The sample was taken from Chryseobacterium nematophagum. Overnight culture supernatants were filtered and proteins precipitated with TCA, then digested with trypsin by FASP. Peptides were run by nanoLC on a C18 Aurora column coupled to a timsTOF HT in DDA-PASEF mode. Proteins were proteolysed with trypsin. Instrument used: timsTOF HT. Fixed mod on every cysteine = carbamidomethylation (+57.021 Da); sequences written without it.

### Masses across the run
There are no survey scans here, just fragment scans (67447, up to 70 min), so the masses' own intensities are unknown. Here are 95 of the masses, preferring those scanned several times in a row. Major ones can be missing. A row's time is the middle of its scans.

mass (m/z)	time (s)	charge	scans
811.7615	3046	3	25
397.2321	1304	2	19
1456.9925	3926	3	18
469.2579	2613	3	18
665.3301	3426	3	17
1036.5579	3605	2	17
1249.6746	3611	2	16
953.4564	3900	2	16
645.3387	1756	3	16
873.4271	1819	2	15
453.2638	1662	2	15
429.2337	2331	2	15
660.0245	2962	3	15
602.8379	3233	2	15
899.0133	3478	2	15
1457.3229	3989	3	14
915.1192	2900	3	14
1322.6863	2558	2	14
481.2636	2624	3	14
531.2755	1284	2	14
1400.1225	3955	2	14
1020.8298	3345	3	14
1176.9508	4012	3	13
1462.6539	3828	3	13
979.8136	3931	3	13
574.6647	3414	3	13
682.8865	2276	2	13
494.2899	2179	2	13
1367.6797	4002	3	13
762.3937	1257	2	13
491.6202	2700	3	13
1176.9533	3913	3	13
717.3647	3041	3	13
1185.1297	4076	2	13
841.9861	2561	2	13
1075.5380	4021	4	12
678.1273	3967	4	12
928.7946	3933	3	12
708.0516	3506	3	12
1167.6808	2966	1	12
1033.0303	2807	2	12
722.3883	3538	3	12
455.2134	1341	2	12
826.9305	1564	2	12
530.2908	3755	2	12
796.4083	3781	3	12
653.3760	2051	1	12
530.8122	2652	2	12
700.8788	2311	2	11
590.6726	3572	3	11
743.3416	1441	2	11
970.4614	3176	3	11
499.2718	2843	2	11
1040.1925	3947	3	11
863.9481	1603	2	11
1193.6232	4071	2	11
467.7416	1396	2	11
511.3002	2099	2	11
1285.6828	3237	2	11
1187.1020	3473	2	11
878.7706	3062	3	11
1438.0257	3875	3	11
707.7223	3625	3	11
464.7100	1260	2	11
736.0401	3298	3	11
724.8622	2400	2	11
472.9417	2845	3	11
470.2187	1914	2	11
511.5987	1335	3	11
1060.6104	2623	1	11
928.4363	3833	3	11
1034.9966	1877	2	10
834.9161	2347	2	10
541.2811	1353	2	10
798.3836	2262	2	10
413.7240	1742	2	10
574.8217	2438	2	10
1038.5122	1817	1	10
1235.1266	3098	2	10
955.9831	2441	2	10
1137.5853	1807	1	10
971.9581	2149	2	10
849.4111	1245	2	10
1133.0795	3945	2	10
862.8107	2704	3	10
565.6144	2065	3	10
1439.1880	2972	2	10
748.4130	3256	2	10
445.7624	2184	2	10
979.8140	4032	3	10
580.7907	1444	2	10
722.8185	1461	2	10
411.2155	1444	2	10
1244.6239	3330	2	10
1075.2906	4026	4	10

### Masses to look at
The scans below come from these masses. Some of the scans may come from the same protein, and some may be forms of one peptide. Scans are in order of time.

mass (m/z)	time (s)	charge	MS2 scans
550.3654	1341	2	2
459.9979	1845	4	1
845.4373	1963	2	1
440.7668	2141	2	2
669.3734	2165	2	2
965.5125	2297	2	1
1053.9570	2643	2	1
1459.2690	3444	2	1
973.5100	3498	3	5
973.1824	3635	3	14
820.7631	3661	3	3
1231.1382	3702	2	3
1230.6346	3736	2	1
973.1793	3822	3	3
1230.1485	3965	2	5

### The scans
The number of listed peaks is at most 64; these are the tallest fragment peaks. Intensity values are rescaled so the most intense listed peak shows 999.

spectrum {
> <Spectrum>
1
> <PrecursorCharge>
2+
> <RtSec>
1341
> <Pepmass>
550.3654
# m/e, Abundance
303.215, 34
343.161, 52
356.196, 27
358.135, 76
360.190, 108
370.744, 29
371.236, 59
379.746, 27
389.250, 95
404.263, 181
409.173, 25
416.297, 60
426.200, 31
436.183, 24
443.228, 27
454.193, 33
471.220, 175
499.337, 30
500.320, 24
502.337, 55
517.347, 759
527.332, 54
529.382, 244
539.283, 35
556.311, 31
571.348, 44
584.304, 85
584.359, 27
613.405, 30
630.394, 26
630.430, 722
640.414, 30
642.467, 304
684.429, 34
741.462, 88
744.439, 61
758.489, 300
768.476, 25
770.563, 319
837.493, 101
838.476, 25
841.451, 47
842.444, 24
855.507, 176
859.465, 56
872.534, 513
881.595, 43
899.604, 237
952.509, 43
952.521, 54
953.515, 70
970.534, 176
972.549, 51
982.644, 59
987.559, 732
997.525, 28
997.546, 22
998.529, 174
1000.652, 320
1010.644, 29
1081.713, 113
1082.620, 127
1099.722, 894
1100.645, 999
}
Fragment matches: 303.215: y2 +KR, 416.297: y3 +I, 529.382: y4 +I, 642.467: y5 +L, 770.563: y6 +K, 899.604: y7 +E, 1000.652: y8 +T, 571.348: b5, 684.429: b6 +I, 881.595: y7-H2O, 982.644: y8-H2O, 1099.722: prec
Putative peptide: VTEKLIIKR, 0.99
From: T9SS C-terminal target domain-containing protein (D1632_16740, A0A3M7L8S5)
Probable second peptide in the scan: IDNQIITRK, charge 2, m/z 550.82; its peaks: 343.161: b3, 404.263: y3, 471.220: b4, 517.347: y4, 584.304: b5, 630.430: y5, 758.489: y6, 872.534: y7, 987.559: y8

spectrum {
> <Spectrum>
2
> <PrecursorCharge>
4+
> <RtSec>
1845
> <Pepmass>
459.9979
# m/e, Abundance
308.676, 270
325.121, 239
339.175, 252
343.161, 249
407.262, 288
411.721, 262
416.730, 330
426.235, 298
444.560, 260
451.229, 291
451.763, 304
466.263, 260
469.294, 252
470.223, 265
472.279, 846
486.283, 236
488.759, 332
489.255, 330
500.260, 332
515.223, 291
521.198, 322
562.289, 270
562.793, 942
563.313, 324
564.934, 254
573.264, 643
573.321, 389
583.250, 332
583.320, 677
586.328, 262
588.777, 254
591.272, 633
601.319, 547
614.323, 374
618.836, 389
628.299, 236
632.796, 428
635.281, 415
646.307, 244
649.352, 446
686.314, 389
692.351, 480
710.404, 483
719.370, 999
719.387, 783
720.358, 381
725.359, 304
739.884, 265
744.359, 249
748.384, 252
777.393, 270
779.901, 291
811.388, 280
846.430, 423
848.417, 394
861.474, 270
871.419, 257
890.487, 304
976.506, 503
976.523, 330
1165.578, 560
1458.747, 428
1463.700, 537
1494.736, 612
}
Fragment matches: 591.272: y5, 719.370: y6 +K, 416.730: y7 2+ +I, 976.506: y9 +SG, 488.759: y9 2+, 562.289: y10 2+ +F, 618.836: y11 2+ +I, 1494.736: y13 +EE, 472.279: b4, 601.319: b5 +E, 861.474: b7 +IF, 573.264: y5-H2O, 573.321: a5
Putative peptide: LTKEEIFSGIKNNSEK, 0.99
From: Damage-inducible protein DinB (D1632_17015, A0A3M7L8Y2)

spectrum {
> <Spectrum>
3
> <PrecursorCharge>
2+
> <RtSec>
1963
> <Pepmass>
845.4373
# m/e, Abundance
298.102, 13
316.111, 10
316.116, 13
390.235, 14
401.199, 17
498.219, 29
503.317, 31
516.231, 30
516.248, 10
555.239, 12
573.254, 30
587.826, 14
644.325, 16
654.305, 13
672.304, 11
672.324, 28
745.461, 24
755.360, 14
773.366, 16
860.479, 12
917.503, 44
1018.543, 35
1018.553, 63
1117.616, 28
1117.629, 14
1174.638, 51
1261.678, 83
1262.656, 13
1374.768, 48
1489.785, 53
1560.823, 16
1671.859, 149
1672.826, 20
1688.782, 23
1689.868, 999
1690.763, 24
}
Fragment matches: nothing assigned
Putative peptide: unknown

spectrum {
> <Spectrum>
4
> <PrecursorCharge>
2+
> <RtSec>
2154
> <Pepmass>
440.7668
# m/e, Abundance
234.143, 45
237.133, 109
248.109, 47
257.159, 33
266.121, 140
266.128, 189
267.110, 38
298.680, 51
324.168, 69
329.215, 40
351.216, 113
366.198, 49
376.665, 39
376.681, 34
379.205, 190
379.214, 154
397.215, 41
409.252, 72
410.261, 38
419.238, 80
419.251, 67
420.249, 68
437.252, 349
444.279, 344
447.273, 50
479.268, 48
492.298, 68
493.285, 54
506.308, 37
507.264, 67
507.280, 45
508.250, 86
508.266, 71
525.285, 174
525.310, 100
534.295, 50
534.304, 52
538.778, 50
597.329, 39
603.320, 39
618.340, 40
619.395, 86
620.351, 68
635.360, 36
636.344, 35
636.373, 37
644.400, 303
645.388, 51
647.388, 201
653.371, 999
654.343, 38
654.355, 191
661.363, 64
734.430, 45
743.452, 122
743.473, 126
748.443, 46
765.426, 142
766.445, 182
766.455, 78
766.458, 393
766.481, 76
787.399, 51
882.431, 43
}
Fragment matches: 234.143: y2 +SK, 444.279: y4 +PI, 644.400: y6 +SL, 743.473: y7 +V, 237.133: b2 +HV, 324.168: b3 +S, 437.252: b4 +L, 534.304: b5 +P, 647.388: b6 +I, 734.430: b7 +S, 329.215: y3-H2O, 419.238: b4-H2O, 506.308: a5, 619.395: a6
Putative peptide: HVSLPISK, 0.99
From: VOC family protein (D1632_08865, A0A3M7LAD9)

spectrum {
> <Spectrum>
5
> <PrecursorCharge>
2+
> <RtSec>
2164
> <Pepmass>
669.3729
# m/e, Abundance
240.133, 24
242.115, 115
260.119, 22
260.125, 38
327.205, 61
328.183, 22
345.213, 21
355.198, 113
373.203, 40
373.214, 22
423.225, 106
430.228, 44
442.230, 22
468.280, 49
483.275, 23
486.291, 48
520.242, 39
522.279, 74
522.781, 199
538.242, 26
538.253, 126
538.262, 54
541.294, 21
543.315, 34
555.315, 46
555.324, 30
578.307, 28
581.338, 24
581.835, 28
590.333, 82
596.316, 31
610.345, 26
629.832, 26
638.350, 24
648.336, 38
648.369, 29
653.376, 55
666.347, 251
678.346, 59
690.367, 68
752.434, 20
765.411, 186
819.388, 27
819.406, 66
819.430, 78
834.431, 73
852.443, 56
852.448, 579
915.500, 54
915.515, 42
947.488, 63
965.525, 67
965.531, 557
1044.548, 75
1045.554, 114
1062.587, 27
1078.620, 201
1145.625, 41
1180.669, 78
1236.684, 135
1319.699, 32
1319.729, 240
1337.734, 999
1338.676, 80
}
Fragment matches: 423.225: y3 +FEK, 538.253: y4 +D, 666.347: y5 +K, 765.411: y6 +V, 852.448: y7 +S, 965.531: y8 +L, 483.275: y8 2+, 1078.620: y9 +I, 590.333: y10 2+ +T, 1236.684: y11 +G, 260.125: b3 +TGT, 373.203: b4 +I, 486.291: b5 +L, 915.515: b9, 1062.587: b10 +F, 596.316: b11 2+ +E, 520.242: y4-H2O, 648.336: y5-H2O, 834.431: y7-H2O, 581.338: y10-H2O 2+, 242.115: b3-H2O, 355.198: b4-H2O, 468.280: b5-H2O, 555.315: b6-H2O, 1045.554: b10-NH3, 345.213: a4, 1337.734: prec, 430.228: internal-SVKD, 581.835: y10-H2O 2+ 13C
Putative peptide: TGTILSVKDFEK, 0.99
From: tRNA-binding protein (D1632_02575, A0A3M7LEA5)

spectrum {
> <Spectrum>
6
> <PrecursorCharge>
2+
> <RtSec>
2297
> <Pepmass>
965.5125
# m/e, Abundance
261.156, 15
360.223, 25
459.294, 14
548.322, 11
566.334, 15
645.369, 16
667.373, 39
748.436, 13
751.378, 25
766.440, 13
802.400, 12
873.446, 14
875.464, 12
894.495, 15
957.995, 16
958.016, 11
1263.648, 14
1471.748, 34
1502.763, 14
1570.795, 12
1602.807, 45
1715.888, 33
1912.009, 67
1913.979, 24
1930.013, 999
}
Fragment matches: 261.156: y2 +NK, 360.223: y3 +V, 459.294: y4 +V, 645.369: y5 +W, 873.446: y7 +NN, 1263.648: y10 +VQY, 751.378: y12 2+ +HT, 1602.807: y13 +T, 1715.888: y14 +I, 566.334: b5, 667.373: b6 +T, 766.440: b7 +V, 894.495: b8 +Q, 1471.748: b12, 1570.795: b13 +V, 548.322: b5-H2O, 748.436: b7-H2O, 1930.013: prec
Putative peptide: TLITHTVQYNNWVVNK, 0.99
From: Damage-inducible protein DinB (D1632_17015, A0A3M7L8Y2)

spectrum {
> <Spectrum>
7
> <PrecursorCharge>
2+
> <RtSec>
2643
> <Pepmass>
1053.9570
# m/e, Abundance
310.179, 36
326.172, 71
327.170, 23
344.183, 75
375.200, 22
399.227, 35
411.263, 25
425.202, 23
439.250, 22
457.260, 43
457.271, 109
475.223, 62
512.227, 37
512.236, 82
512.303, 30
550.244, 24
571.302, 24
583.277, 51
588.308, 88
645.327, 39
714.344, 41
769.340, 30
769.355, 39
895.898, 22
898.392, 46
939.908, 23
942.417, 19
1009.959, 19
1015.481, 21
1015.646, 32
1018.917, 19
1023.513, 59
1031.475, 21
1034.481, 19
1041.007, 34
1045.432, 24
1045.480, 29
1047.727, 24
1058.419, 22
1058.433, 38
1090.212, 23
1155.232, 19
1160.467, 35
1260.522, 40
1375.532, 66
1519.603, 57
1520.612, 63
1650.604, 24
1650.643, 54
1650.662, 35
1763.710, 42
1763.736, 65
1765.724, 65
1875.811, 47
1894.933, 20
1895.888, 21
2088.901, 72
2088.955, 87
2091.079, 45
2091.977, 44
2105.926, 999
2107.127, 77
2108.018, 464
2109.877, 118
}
Fragment matches: 310.179: y2 +YK, 425.202: y3 +D, 512.236: y4 +S, 583.277: y5 +A, 769.355: y6 +W, 898.392: y7 +E, 1058.419: y8 +C, 1260.522: y10 +TT, 1375.532: y11 +D, 1519.603: y13 +GS, 1650.643: y14 +M, 1763.736: y15 +L, 344.183: b3 +ETI, 457.271: b4 +L, 588.308: b5 +M, 645.327: b6 +G, 326.172: b3-H2O, 439.250: b4-H2O, 714.344: b7-H2O, 1031.475: b10-H2O, 1045.432: prec-NH3 2+, 1520.612: y13 13C
Putative peptide: ETILMGSDTTCEWASDYK, 0.99
From: VOC family protein (D1632_08865, A0A3M7LAD9)

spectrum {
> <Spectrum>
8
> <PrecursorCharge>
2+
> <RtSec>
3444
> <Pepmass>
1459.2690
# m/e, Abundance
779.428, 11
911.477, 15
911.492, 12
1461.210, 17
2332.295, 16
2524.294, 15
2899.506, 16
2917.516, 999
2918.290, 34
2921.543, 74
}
Fragment matches: 911.477: b8, 779.428: b7-NH3, 2524.294: b23-NH3, 2917.516: prec
Putative peptide: LNVNELIN[Deamidated]GNYLISLDLDNGQKVTEK, 0.40; or LN[Deamidated]VNELINGNYLISLDLDNGQKVTEK, 0.05; or LNVN[Deamidated]ELINGNYLISLDLDNGQKVTEK, 0.05
From: T9SS C-terminal target domain-containing protein (D1632_16740, A0A3M7L8S5), if the peptide is right

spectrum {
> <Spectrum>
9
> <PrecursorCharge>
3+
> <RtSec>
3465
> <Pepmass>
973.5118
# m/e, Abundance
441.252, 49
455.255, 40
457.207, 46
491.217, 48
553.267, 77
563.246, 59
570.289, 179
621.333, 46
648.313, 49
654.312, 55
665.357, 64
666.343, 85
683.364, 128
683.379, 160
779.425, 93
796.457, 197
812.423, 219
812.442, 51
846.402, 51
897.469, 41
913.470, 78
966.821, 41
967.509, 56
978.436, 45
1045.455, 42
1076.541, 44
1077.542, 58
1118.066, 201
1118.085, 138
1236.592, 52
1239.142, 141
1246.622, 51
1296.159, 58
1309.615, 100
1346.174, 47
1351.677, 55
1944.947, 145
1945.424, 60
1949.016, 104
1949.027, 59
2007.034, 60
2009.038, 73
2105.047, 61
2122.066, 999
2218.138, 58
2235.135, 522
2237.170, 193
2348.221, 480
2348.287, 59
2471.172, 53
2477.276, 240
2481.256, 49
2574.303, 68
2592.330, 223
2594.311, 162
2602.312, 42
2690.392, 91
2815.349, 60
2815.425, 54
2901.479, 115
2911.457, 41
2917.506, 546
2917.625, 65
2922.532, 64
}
Fragment matches: 1246.622: y11, 2007.034: y18, 2122.066: y19 +N[Deamidated], 2235.135: y20 +I, 1118.085: y20 2+, 2348.221: y21 +L, 2477.276: y22 +E, 1239.142: y22 2+, 1296.159: y23 2+ +N, 2690.392: y24 +V, 897.469: y24 3+, 441.252: b4, 570.289: b5 +E, 683.379: b6 +L, 796.457: b7 +I, 2105.047: y19-NH3, 2218.138: y20-NH3, 2574.303: y23-NH3, 553.267: b5-NH3, 665.357: b6-H2O, 666.343: b6-NH3, 779.425: b7-NH3, 967.509: prec-NH3 3+, 2917.506: prec, 457.207: internal-NVNE
Putative peptide: LNVNELIN[Deamidated]GNYLISLDLDNGQKVTEK as its M+1 isotope, 0.90
From: T9SS C-terminal target domain-containing protein (D1632_16740, A0A3M7L8S5)

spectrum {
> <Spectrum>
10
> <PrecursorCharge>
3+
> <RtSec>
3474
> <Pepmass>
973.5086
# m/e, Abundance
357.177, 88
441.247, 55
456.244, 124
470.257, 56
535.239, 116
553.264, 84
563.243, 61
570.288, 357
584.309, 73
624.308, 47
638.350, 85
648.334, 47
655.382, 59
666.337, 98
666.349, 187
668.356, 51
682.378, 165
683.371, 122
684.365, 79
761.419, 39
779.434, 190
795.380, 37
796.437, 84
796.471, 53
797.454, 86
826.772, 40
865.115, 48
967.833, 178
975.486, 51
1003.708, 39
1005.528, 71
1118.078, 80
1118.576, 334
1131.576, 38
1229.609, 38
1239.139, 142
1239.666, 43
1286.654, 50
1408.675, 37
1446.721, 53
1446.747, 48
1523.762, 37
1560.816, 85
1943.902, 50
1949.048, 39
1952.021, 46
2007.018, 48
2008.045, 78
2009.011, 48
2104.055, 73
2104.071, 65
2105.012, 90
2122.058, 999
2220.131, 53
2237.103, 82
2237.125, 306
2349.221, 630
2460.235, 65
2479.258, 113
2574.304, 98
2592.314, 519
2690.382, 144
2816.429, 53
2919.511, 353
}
Fragment matches: 624.308: y11 2+, 1560.816: y14 +ISL, 2122.058: y19, 1118.078: y20 2+ +I, 1239.139: y22 2+ +EL, 2690.382: y24 +VN, 441.247: b4, 570.288: b5 +E, 683.371: b6 +L, 1229.609: y11-H2O, 2104.055: y19-H2O, 2460.235: y22-NH3, 2574.304: y23-NH3, 553.264: b5-NH3, 666.349: b6-NH3, 779.434: b7-NH3, 357.177: internal-NEL, 456.244: internal-VNEL, 470.257: internal-NELI, 1118.576: y20 2+ 13C
Putative peptide: LNVNELINGNYLISLDLDN[Deamidated]GQKVTEK as its M+1 isotope, 0.85
From: T9SS C-terminal target domain-containing protein (D1632_16740, A0A3M7L8S5)

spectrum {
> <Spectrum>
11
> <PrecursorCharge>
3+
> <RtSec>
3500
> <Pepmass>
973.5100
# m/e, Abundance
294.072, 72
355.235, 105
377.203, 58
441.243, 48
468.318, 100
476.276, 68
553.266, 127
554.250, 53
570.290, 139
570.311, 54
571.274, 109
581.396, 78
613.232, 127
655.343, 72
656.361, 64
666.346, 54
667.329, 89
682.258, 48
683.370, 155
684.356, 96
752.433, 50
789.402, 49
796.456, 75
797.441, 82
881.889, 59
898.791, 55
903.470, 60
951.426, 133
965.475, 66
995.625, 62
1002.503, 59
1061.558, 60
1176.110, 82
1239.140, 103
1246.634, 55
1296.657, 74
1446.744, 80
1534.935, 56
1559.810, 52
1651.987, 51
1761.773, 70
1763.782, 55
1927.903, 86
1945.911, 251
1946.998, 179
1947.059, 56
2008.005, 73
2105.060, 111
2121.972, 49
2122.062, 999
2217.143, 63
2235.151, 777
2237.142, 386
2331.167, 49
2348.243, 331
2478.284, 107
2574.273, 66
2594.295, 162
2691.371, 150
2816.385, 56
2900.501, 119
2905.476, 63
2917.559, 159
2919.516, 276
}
Fragment matches: 377.203: y3 +TEK, 476.276: y4 +V, 1246.634: y11, 1446.744: y13 +SL, 2122.062: y19, 2235.151: y20 +I, 2348.243: y21 +L, 1239.140: y22 2+ +E, 1296.657: y23 2+ +N[Deamidated], 2691.371: y24 +V, 571.274: b5, 684.356: b6 +L, 797.441: b7 +I, 1559.810: b14, 2105.060: y19-NH3, 2217.143: y20-H2O, 2574.273: y23-H2O, 553.266: b5-H2O, 554.250: b5-NH3, 666.346: b6-H2O, 667.329: b6-NH3, 656.361: a6
Putative peptide: LNVN[Deamidated]ELIN[Deamidated]GNYLISLDLDNGQKVTEK, 0.50; or LNVN[Deamidated]ELINGN[Deamidated]YLISLDLDNGQKVTEK, 0.25; or LN[Deamidated]VNELIN[Deamidated]GNYLISLDLDNGQKVTEK, 0.05
From: T9SS C-terminal target domain-containing protein (D1632_16740, A0A3M7L8S5)

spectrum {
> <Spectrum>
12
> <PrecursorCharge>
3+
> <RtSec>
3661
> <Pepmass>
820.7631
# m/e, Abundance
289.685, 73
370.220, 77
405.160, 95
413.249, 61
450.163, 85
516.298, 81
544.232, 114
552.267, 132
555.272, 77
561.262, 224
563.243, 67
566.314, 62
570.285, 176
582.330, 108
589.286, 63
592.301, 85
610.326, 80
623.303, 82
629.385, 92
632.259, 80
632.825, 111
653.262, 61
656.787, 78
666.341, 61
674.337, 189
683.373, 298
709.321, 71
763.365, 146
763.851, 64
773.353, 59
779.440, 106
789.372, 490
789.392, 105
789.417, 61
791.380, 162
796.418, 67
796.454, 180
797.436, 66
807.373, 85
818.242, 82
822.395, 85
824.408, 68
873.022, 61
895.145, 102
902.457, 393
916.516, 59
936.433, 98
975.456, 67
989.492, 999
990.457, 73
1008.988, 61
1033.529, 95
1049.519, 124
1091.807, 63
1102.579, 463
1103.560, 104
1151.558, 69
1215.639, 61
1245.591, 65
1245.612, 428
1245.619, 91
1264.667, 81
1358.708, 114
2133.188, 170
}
Fragment matches: 561.262: y5, 674.337: y6 +L, 789.372: y7 +D, 902.457: y8 +L, 989.492: y9 +S, 1102.579: y10 +I, 1215.639: y11 +L, 570.285: b5, 683.373: b6 +L, 796.454: b7 +I, 1245.612: b11, 1358.708: b12 +L, 544.232: y5-NH3, 824.408: y15-NH3 2+, 666.341: b6-NH3, 779.440: b7-NH3, 450.163: internal-N[Deamidated]GNY
Putative peptide: LNVNELIN[Deamidated]GNYLISLDLDNGQK, 0.70; or LNVNELINGN[Deamidated]YLISLDLDNGQK, 0.15
From: T9SS C-terminal target domain-containing protein (D1632_16740, A0A3M7L8S5)

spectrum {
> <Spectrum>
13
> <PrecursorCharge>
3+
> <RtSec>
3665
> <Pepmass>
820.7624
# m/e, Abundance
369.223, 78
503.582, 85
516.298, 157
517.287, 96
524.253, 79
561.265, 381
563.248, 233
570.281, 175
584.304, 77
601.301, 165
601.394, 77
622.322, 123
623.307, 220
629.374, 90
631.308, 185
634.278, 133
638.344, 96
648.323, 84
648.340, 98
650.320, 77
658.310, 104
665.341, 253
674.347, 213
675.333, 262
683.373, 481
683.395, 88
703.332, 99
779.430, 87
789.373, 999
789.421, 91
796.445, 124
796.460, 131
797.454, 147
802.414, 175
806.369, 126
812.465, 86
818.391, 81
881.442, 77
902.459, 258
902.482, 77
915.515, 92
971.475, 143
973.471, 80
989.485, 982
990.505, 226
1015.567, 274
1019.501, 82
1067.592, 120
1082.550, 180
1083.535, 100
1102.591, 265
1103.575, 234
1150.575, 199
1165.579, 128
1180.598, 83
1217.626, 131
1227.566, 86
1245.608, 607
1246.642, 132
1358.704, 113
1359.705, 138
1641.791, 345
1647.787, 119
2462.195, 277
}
Fragment matches: 561.265: y5, 674.347: y6 +L, 789.373: y7 +D, 902.459: y8 +L, 989.485: y9 +S, 1102.591: y10 +I, 570.281: b5, 683.373: b6 +L, 796.460: b7 +I, 1082.550: b10 +N[Deamidated]GN, 1245.608: b11 +Y, 1358.704: b12 +L, 971.475: y9-H2O, 1647.787: y15-NH3, 1165.579: y21-NH3 2+, 779.430: b7-NH3, 1217.626: a11, 1359.705: b12 13C
Putative peptide: LNVNELIN[Deamidated]GNYLISLDLDNGQK, 0.60; or LNVNELINGN[Deamidated]YLISLDLDNGQK, 0.30
From: T9SS C-terminal target domain-containing protein (D1632_16740, A0A3M7L8S5)

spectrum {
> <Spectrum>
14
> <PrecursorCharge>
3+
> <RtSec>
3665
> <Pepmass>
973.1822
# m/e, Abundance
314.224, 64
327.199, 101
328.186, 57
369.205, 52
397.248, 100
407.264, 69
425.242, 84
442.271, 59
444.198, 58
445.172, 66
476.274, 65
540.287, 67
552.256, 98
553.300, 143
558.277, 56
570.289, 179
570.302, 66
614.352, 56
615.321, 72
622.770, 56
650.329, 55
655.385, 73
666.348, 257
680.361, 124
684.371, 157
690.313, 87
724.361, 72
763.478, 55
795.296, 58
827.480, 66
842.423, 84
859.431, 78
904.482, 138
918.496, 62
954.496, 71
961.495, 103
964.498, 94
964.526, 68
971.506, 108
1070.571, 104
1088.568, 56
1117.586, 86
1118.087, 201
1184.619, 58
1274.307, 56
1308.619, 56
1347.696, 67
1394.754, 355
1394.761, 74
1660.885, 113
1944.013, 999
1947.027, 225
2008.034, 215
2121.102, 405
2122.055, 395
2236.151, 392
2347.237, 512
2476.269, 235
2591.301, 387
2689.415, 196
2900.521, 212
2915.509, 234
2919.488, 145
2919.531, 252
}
Fragment matches: 476.274: y4, 904.482: y8, 724.361: y13 2+, 2008.034: y18, 2122.055: y19 +N, 1118.087: y20 2+ +I, 2591.301: y23 +NEL, 327.199: b3 +LNV, 570.289: b5 +NE, 558.277: y10-NH3 2+, 666.348: b6-NH3
Putative peptide: LNVNELINGNYLISLDLDN[Deamidated]GQKVTEK, 0.55; or LNVNELINGNYLISLDLDNGQ[Deamidated]KVTEK, 0.15; or LNVNELINGN[Deamidated]YLISLDLDNGQKVTEK, 0.10; or LNVNELIN[Deamidated]GNYLISLDLDNGQKVTEK, 0.05
From: T9SS C-terminal target domain-containing protein (D1632_16740, A0A3M7L8S5)

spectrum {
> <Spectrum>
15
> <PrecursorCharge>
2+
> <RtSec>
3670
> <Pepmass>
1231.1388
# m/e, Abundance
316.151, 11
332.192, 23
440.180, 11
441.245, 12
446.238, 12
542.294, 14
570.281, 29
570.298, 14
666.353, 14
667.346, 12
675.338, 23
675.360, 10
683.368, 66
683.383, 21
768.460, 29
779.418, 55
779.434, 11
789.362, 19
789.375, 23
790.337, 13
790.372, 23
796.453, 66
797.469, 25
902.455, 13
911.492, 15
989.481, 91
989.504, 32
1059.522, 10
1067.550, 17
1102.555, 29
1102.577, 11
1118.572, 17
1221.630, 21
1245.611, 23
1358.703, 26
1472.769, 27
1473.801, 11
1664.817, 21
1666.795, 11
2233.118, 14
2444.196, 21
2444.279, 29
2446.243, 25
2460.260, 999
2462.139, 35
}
Fragment matches: 332.192: y3 +GQK, 446.238: y4 +N, 789.375: y7 +DLD, 902.455: y8 +L, 989.481: y9 +S, 1102.577: y10 +I, 1664.817: y15, 1067.550: y19 2+, 2233.118: y20 +V, 441.245: b4, 570.281: b5 +E, 683.368: b6 +L, 796.453: b7 +I, 911.492: b8 +N[Deamidated], 1245.611: b11 +GNY, 1358.703: b12 +L, 666.353: b6-NH3, 779.434: b7-NH3, 542.294: a5, 768.460: a7, 1221.630: prec-H2O 2+, 2460.260: prec, 316.151: internal-SLD, 790.372: y7 13C
Putative peptide: LNVNELIN[Deamidated]GNYLISLDLDNGQK as its M+1 isotope, 0.85
From: T9SS C-terminal target domain-containing protein (D1632_16740, A0A3M7L8S5)

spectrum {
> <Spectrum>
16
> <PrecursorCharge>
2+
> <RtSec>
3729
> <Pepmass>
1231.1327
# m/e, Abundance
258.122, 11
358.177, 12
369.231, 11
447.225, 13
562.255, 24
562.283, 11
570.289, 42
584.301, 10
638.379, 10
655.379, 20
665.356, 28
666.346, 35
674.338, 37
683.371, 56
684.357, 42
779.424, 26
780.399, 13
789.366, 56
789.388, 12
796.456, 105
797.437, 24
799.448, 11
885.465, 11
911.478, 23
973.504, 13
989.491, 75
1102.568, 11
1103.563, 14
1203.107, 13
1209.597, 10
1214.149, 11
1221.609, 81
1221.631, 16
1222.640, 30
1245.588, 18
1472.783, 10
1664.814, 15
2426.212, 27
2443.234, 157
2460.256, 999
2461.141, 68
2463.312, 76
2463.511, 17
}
Fragment matches: 674.338: y6, 789.366: y7 +D, 989.491: y9 +SL, 1102.568: y10 +I, 570.289: b5, 683.371: b6 +L, 796.456: b7 +I, 911.478: b8 +N[Deamidated], 1472.783: b13, 665.356: b6-H2O, 666.346: b6-NH3, 779.424: b7-NH3, 655.379: a6, 1103.563: y10 13C
Putative peptide: LNVNELIN[Deamidated]GN[Deamidated]YLISLDLDNGQK, 0.60; or LNVNELINGN[Deamidated]YLISLDLDNGQK as its M+1 isotope, 0.15
From: T9SS C-terminal target domain-containing protein (D1632_16740, A0A3M7L8S5), if the peptide is right

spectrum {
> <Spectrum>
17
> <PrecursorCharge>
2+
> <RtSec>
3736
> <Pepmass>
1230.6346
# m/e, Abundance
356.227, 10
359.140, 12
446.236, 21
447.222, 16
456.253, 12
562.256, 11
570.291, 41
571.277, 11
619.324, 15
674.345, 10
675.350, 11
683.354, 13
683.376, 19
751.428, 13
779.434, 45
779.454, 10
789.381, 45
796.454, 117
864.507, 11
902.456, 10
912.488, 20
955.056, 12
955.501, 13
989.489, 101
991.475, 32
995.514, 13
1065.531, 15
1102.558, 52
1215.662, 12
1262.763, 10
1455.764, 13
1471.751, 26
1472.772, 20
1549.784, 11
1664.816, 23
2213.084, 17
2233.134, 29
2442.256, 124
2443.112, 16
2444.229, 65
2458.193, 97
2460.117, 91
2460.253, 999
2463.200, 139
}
Fragment matches: 446.236: y4, 674.345: y6 +LD, 789.381: y7 +D, 902.456: y8 +L, 989.489: y9 +S, 1102.558: y10 +I, 1215.662: y11 +L, 1549.784: y14 +GNY, 1664.816: y15 +N[Deamidated], 2233.134: y20, 570.291: b5, 683.376: b6 +L, 796.454: b7 +I, 779.434: b7-NH3, 1065.531: b10-NH3, 2460.253: prec
Putative peptide: LNVNELIN[Deamidated]GNYLISLDLDNGQK, 0.98
From: T9SS C-terminal target domain-containing protein (D1632_16740, A0A3M7L8S5)

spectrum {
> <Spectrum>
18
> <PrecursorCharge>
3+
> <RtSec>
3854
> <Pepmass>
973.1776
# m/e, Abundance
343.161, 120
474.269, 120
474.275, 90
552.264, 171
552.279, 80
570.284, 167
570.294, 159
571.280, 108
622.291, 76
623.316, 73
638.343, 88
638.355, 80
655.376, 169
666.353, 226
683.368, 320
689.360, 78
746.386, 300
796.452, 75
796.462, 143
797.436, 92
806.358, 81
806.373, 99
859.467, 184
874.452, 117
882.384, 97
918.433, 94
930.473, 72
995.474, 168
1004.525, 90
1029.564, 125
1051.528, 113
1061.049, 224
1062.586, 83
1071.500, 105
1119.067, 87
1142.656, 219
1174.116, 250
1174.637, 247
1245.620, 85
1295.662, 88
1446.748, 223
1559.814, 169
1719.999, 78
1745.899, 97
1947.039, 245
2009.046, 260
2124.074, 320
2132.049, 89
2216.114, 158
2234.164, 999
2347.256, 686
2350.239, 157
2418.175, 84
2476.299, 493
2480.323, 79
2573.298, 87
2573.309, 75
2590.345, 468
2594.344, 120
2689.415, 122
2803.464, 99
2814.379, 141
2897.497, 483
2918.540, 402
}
Fragment matches: 1446.748: y13, 1559.814: y14 +I, 1061.049: y19 2+, 2234.164: y20 +I, 2347.256: y21 +L, 1174.116: y21 2+, 2476.299: y22 +E, 2590.345: y23 +N, 1295.662: y23 2+, 2689.415: y24 +V, 2803.464: y25 +N, 570.284: b5, 683.368: b6 +L, 796.452: b7 +I, 2216.114: y20-H2O, 2573.309: y23-NH3, 552.279: b5-H2O, 666.353: b6-NH3, 655.376: a6, 343.161: internal-VNE
Putative peptide: LNVNELINGNYLISLDLDNGQKVTEK as its M+1 isotope, 0.40; or LNVNELINGN[Deamidated]YLISLDLDNGQKVTEK, 0.30; or LNVNELIN[Deamidated]GNYLISLDLDNGQKVTEK, 0.15
From: T9SS C-terminal target domain-containing protein (D1632_16740, A0A3M7L8S5), if the peptide is right

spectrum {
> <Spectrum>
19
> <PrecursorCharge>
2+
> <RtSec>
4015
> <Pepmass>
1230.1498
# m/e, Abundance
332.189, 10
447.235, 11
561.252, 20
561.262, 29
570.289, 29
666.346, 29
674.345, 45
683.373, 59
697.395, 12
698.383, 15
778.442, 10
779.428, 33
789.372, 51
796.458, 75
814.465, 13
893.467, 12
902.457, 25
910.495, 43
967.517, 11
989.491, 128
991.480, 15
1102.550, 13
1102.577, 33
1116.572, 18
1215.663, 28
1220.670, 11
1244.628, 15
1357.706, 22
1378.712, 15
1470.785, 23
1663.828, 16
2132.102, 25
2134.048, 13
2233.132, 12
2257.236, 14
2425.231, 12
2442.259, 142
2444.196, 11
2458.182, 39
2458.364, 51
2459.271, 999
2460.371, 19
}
Relative to scan 17, the neutral mass is about 0.97 Da lighter. The peaks in common include scan 17's b6, b7, y6, y7, y8, y9, y10 and y11. Moved by the same mass: that scan's y15 to 1663.828.
Fragment matches: 332.189: y3 +GQK, 561.262: y5 +DN, 674.345: y6 +L, 789.372: y7 +D, 902.457: y8 +L, 989.491: y9 +S, 1102.577: y10 +I, 1215.663: y11 +L, 1378.712: y12 +Y, 1663.828: y15 +NGN, 1116.572: y20 2+, 570.289: b5, 683.373: b6 +L, 796.458: b7 +I, 910.495: b8 +N, 967.517: b9 +G, 1244.628: b11 +NY, 1357.706: b12 +L, 1470.785: b13 +I, 666.346: b6-NH3, 778.442: b7-H2O, 779.428: b7-NH3, 893.467: b8-NH3, 2459.271: prec
Putative peptide: LNVNELINGNYLISLDLDNGQK, 0.99
From: T9SS C-terminal target domain-containing protein (D1632_16740, A0A3M7L8S5)

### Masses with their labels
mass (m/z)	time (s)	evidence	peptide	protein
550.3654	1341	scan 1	VTEKLIIKR	T9SS C-terminal target domain-containing protein (A0A3M7L8S5)
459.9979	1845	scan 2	LTKEEIFSGIKNNSEK	Damage-inducible protein DinB (A0A3M7L8Y2)
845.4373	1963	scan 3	unlabelled	-
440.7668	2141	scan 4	HVSLPISK	VOC family protein (A0A3M7LAD9)
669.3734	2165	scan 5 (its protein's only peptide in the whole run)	TGTILSVKDFEK	tRNA-binding protein (A0A3M7LEA5) (rests on one peptide)
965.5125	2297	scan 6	TLITHTVQYNNWVVNK	Damage-inducible protein DinB (A0A3M7L8Y2)
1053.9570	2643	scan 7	ETILMGSDTTCEWASDYK	VOC family protein (A0A3M7LAD9)
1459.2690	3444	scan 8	LNVNELIN[Deamidated]GNYLISLDLDNGQKVTEK (only a guess)	T9SS C-terminal target domain-containing protein (A0A3M7L8S5), if the peptide is right
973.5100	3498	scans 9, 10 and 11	LNVNELIN[Deamidated]GNYLISLDLDNGQKVTEK as its M+1 isotope	T9SS C-terminal target domain-containing protein (A0A3M7L8S5)
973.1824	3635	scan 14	LNVNELINGNYLISLDLDN[Deamidated]GQKVTEK (site uncertain)	T9SS C-terminal target domain-containing protein (A0A3M7L8S5)
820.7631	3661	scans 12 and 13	LNVNELIN[Deamidated]GNYLISLDLDNGQK (site uncertain)	T9SS C-terminal target domain-containing protein (A0A3M7L8S5)
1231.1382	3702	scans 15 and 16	LNVNELIN[Deamidated]GNYLISLDLDNGQK as its M+1 isotope	T9SS C-terminal target domain-containing protein (A0A3M7L8S5)
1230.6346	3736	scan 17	LNVNELIN[Deamidated]GNYLISLDLDNGQK	T9SS C-terminal target domain-containing protein (A0A3M7L8S5)
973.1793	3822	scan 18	LNVNELINGNYLISLDLDNGQKVTEK as its M+1 isotope (only a guess)	T9SS C-terminal target domain-containing protein (A0A3M7L8S5), if the peptide is right
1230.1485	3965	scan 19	LNVNELINGNYLISLDLDNGQK	T9SS C-terminal target domain-containing protein (A0A3M7L8S5)

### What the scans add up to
- Scans 1, 9, 10, 11, 12, 13, 14, 15, 17 and 19: 3 peptides of T9SS C-terminal target domain-containing protein (D1632_16740, A0A3M7L8S5). These scans cover residues 702-732 of its 732 residues. Scans 8, 16 and 18 may belong here too.
- Scans 2 and 6: 2 peptides of Damage-inducible protein DinB (D1632_17015, A0A3M7L8Y2). These scans cover residues 5-20 and 77-92 of its 172 residues.
- Scans 4 and 7: 2 peptides of VOC family protein (D1632_08865, A0A3M7LAD9). These scans cover residues 56-81 of its 149 residues.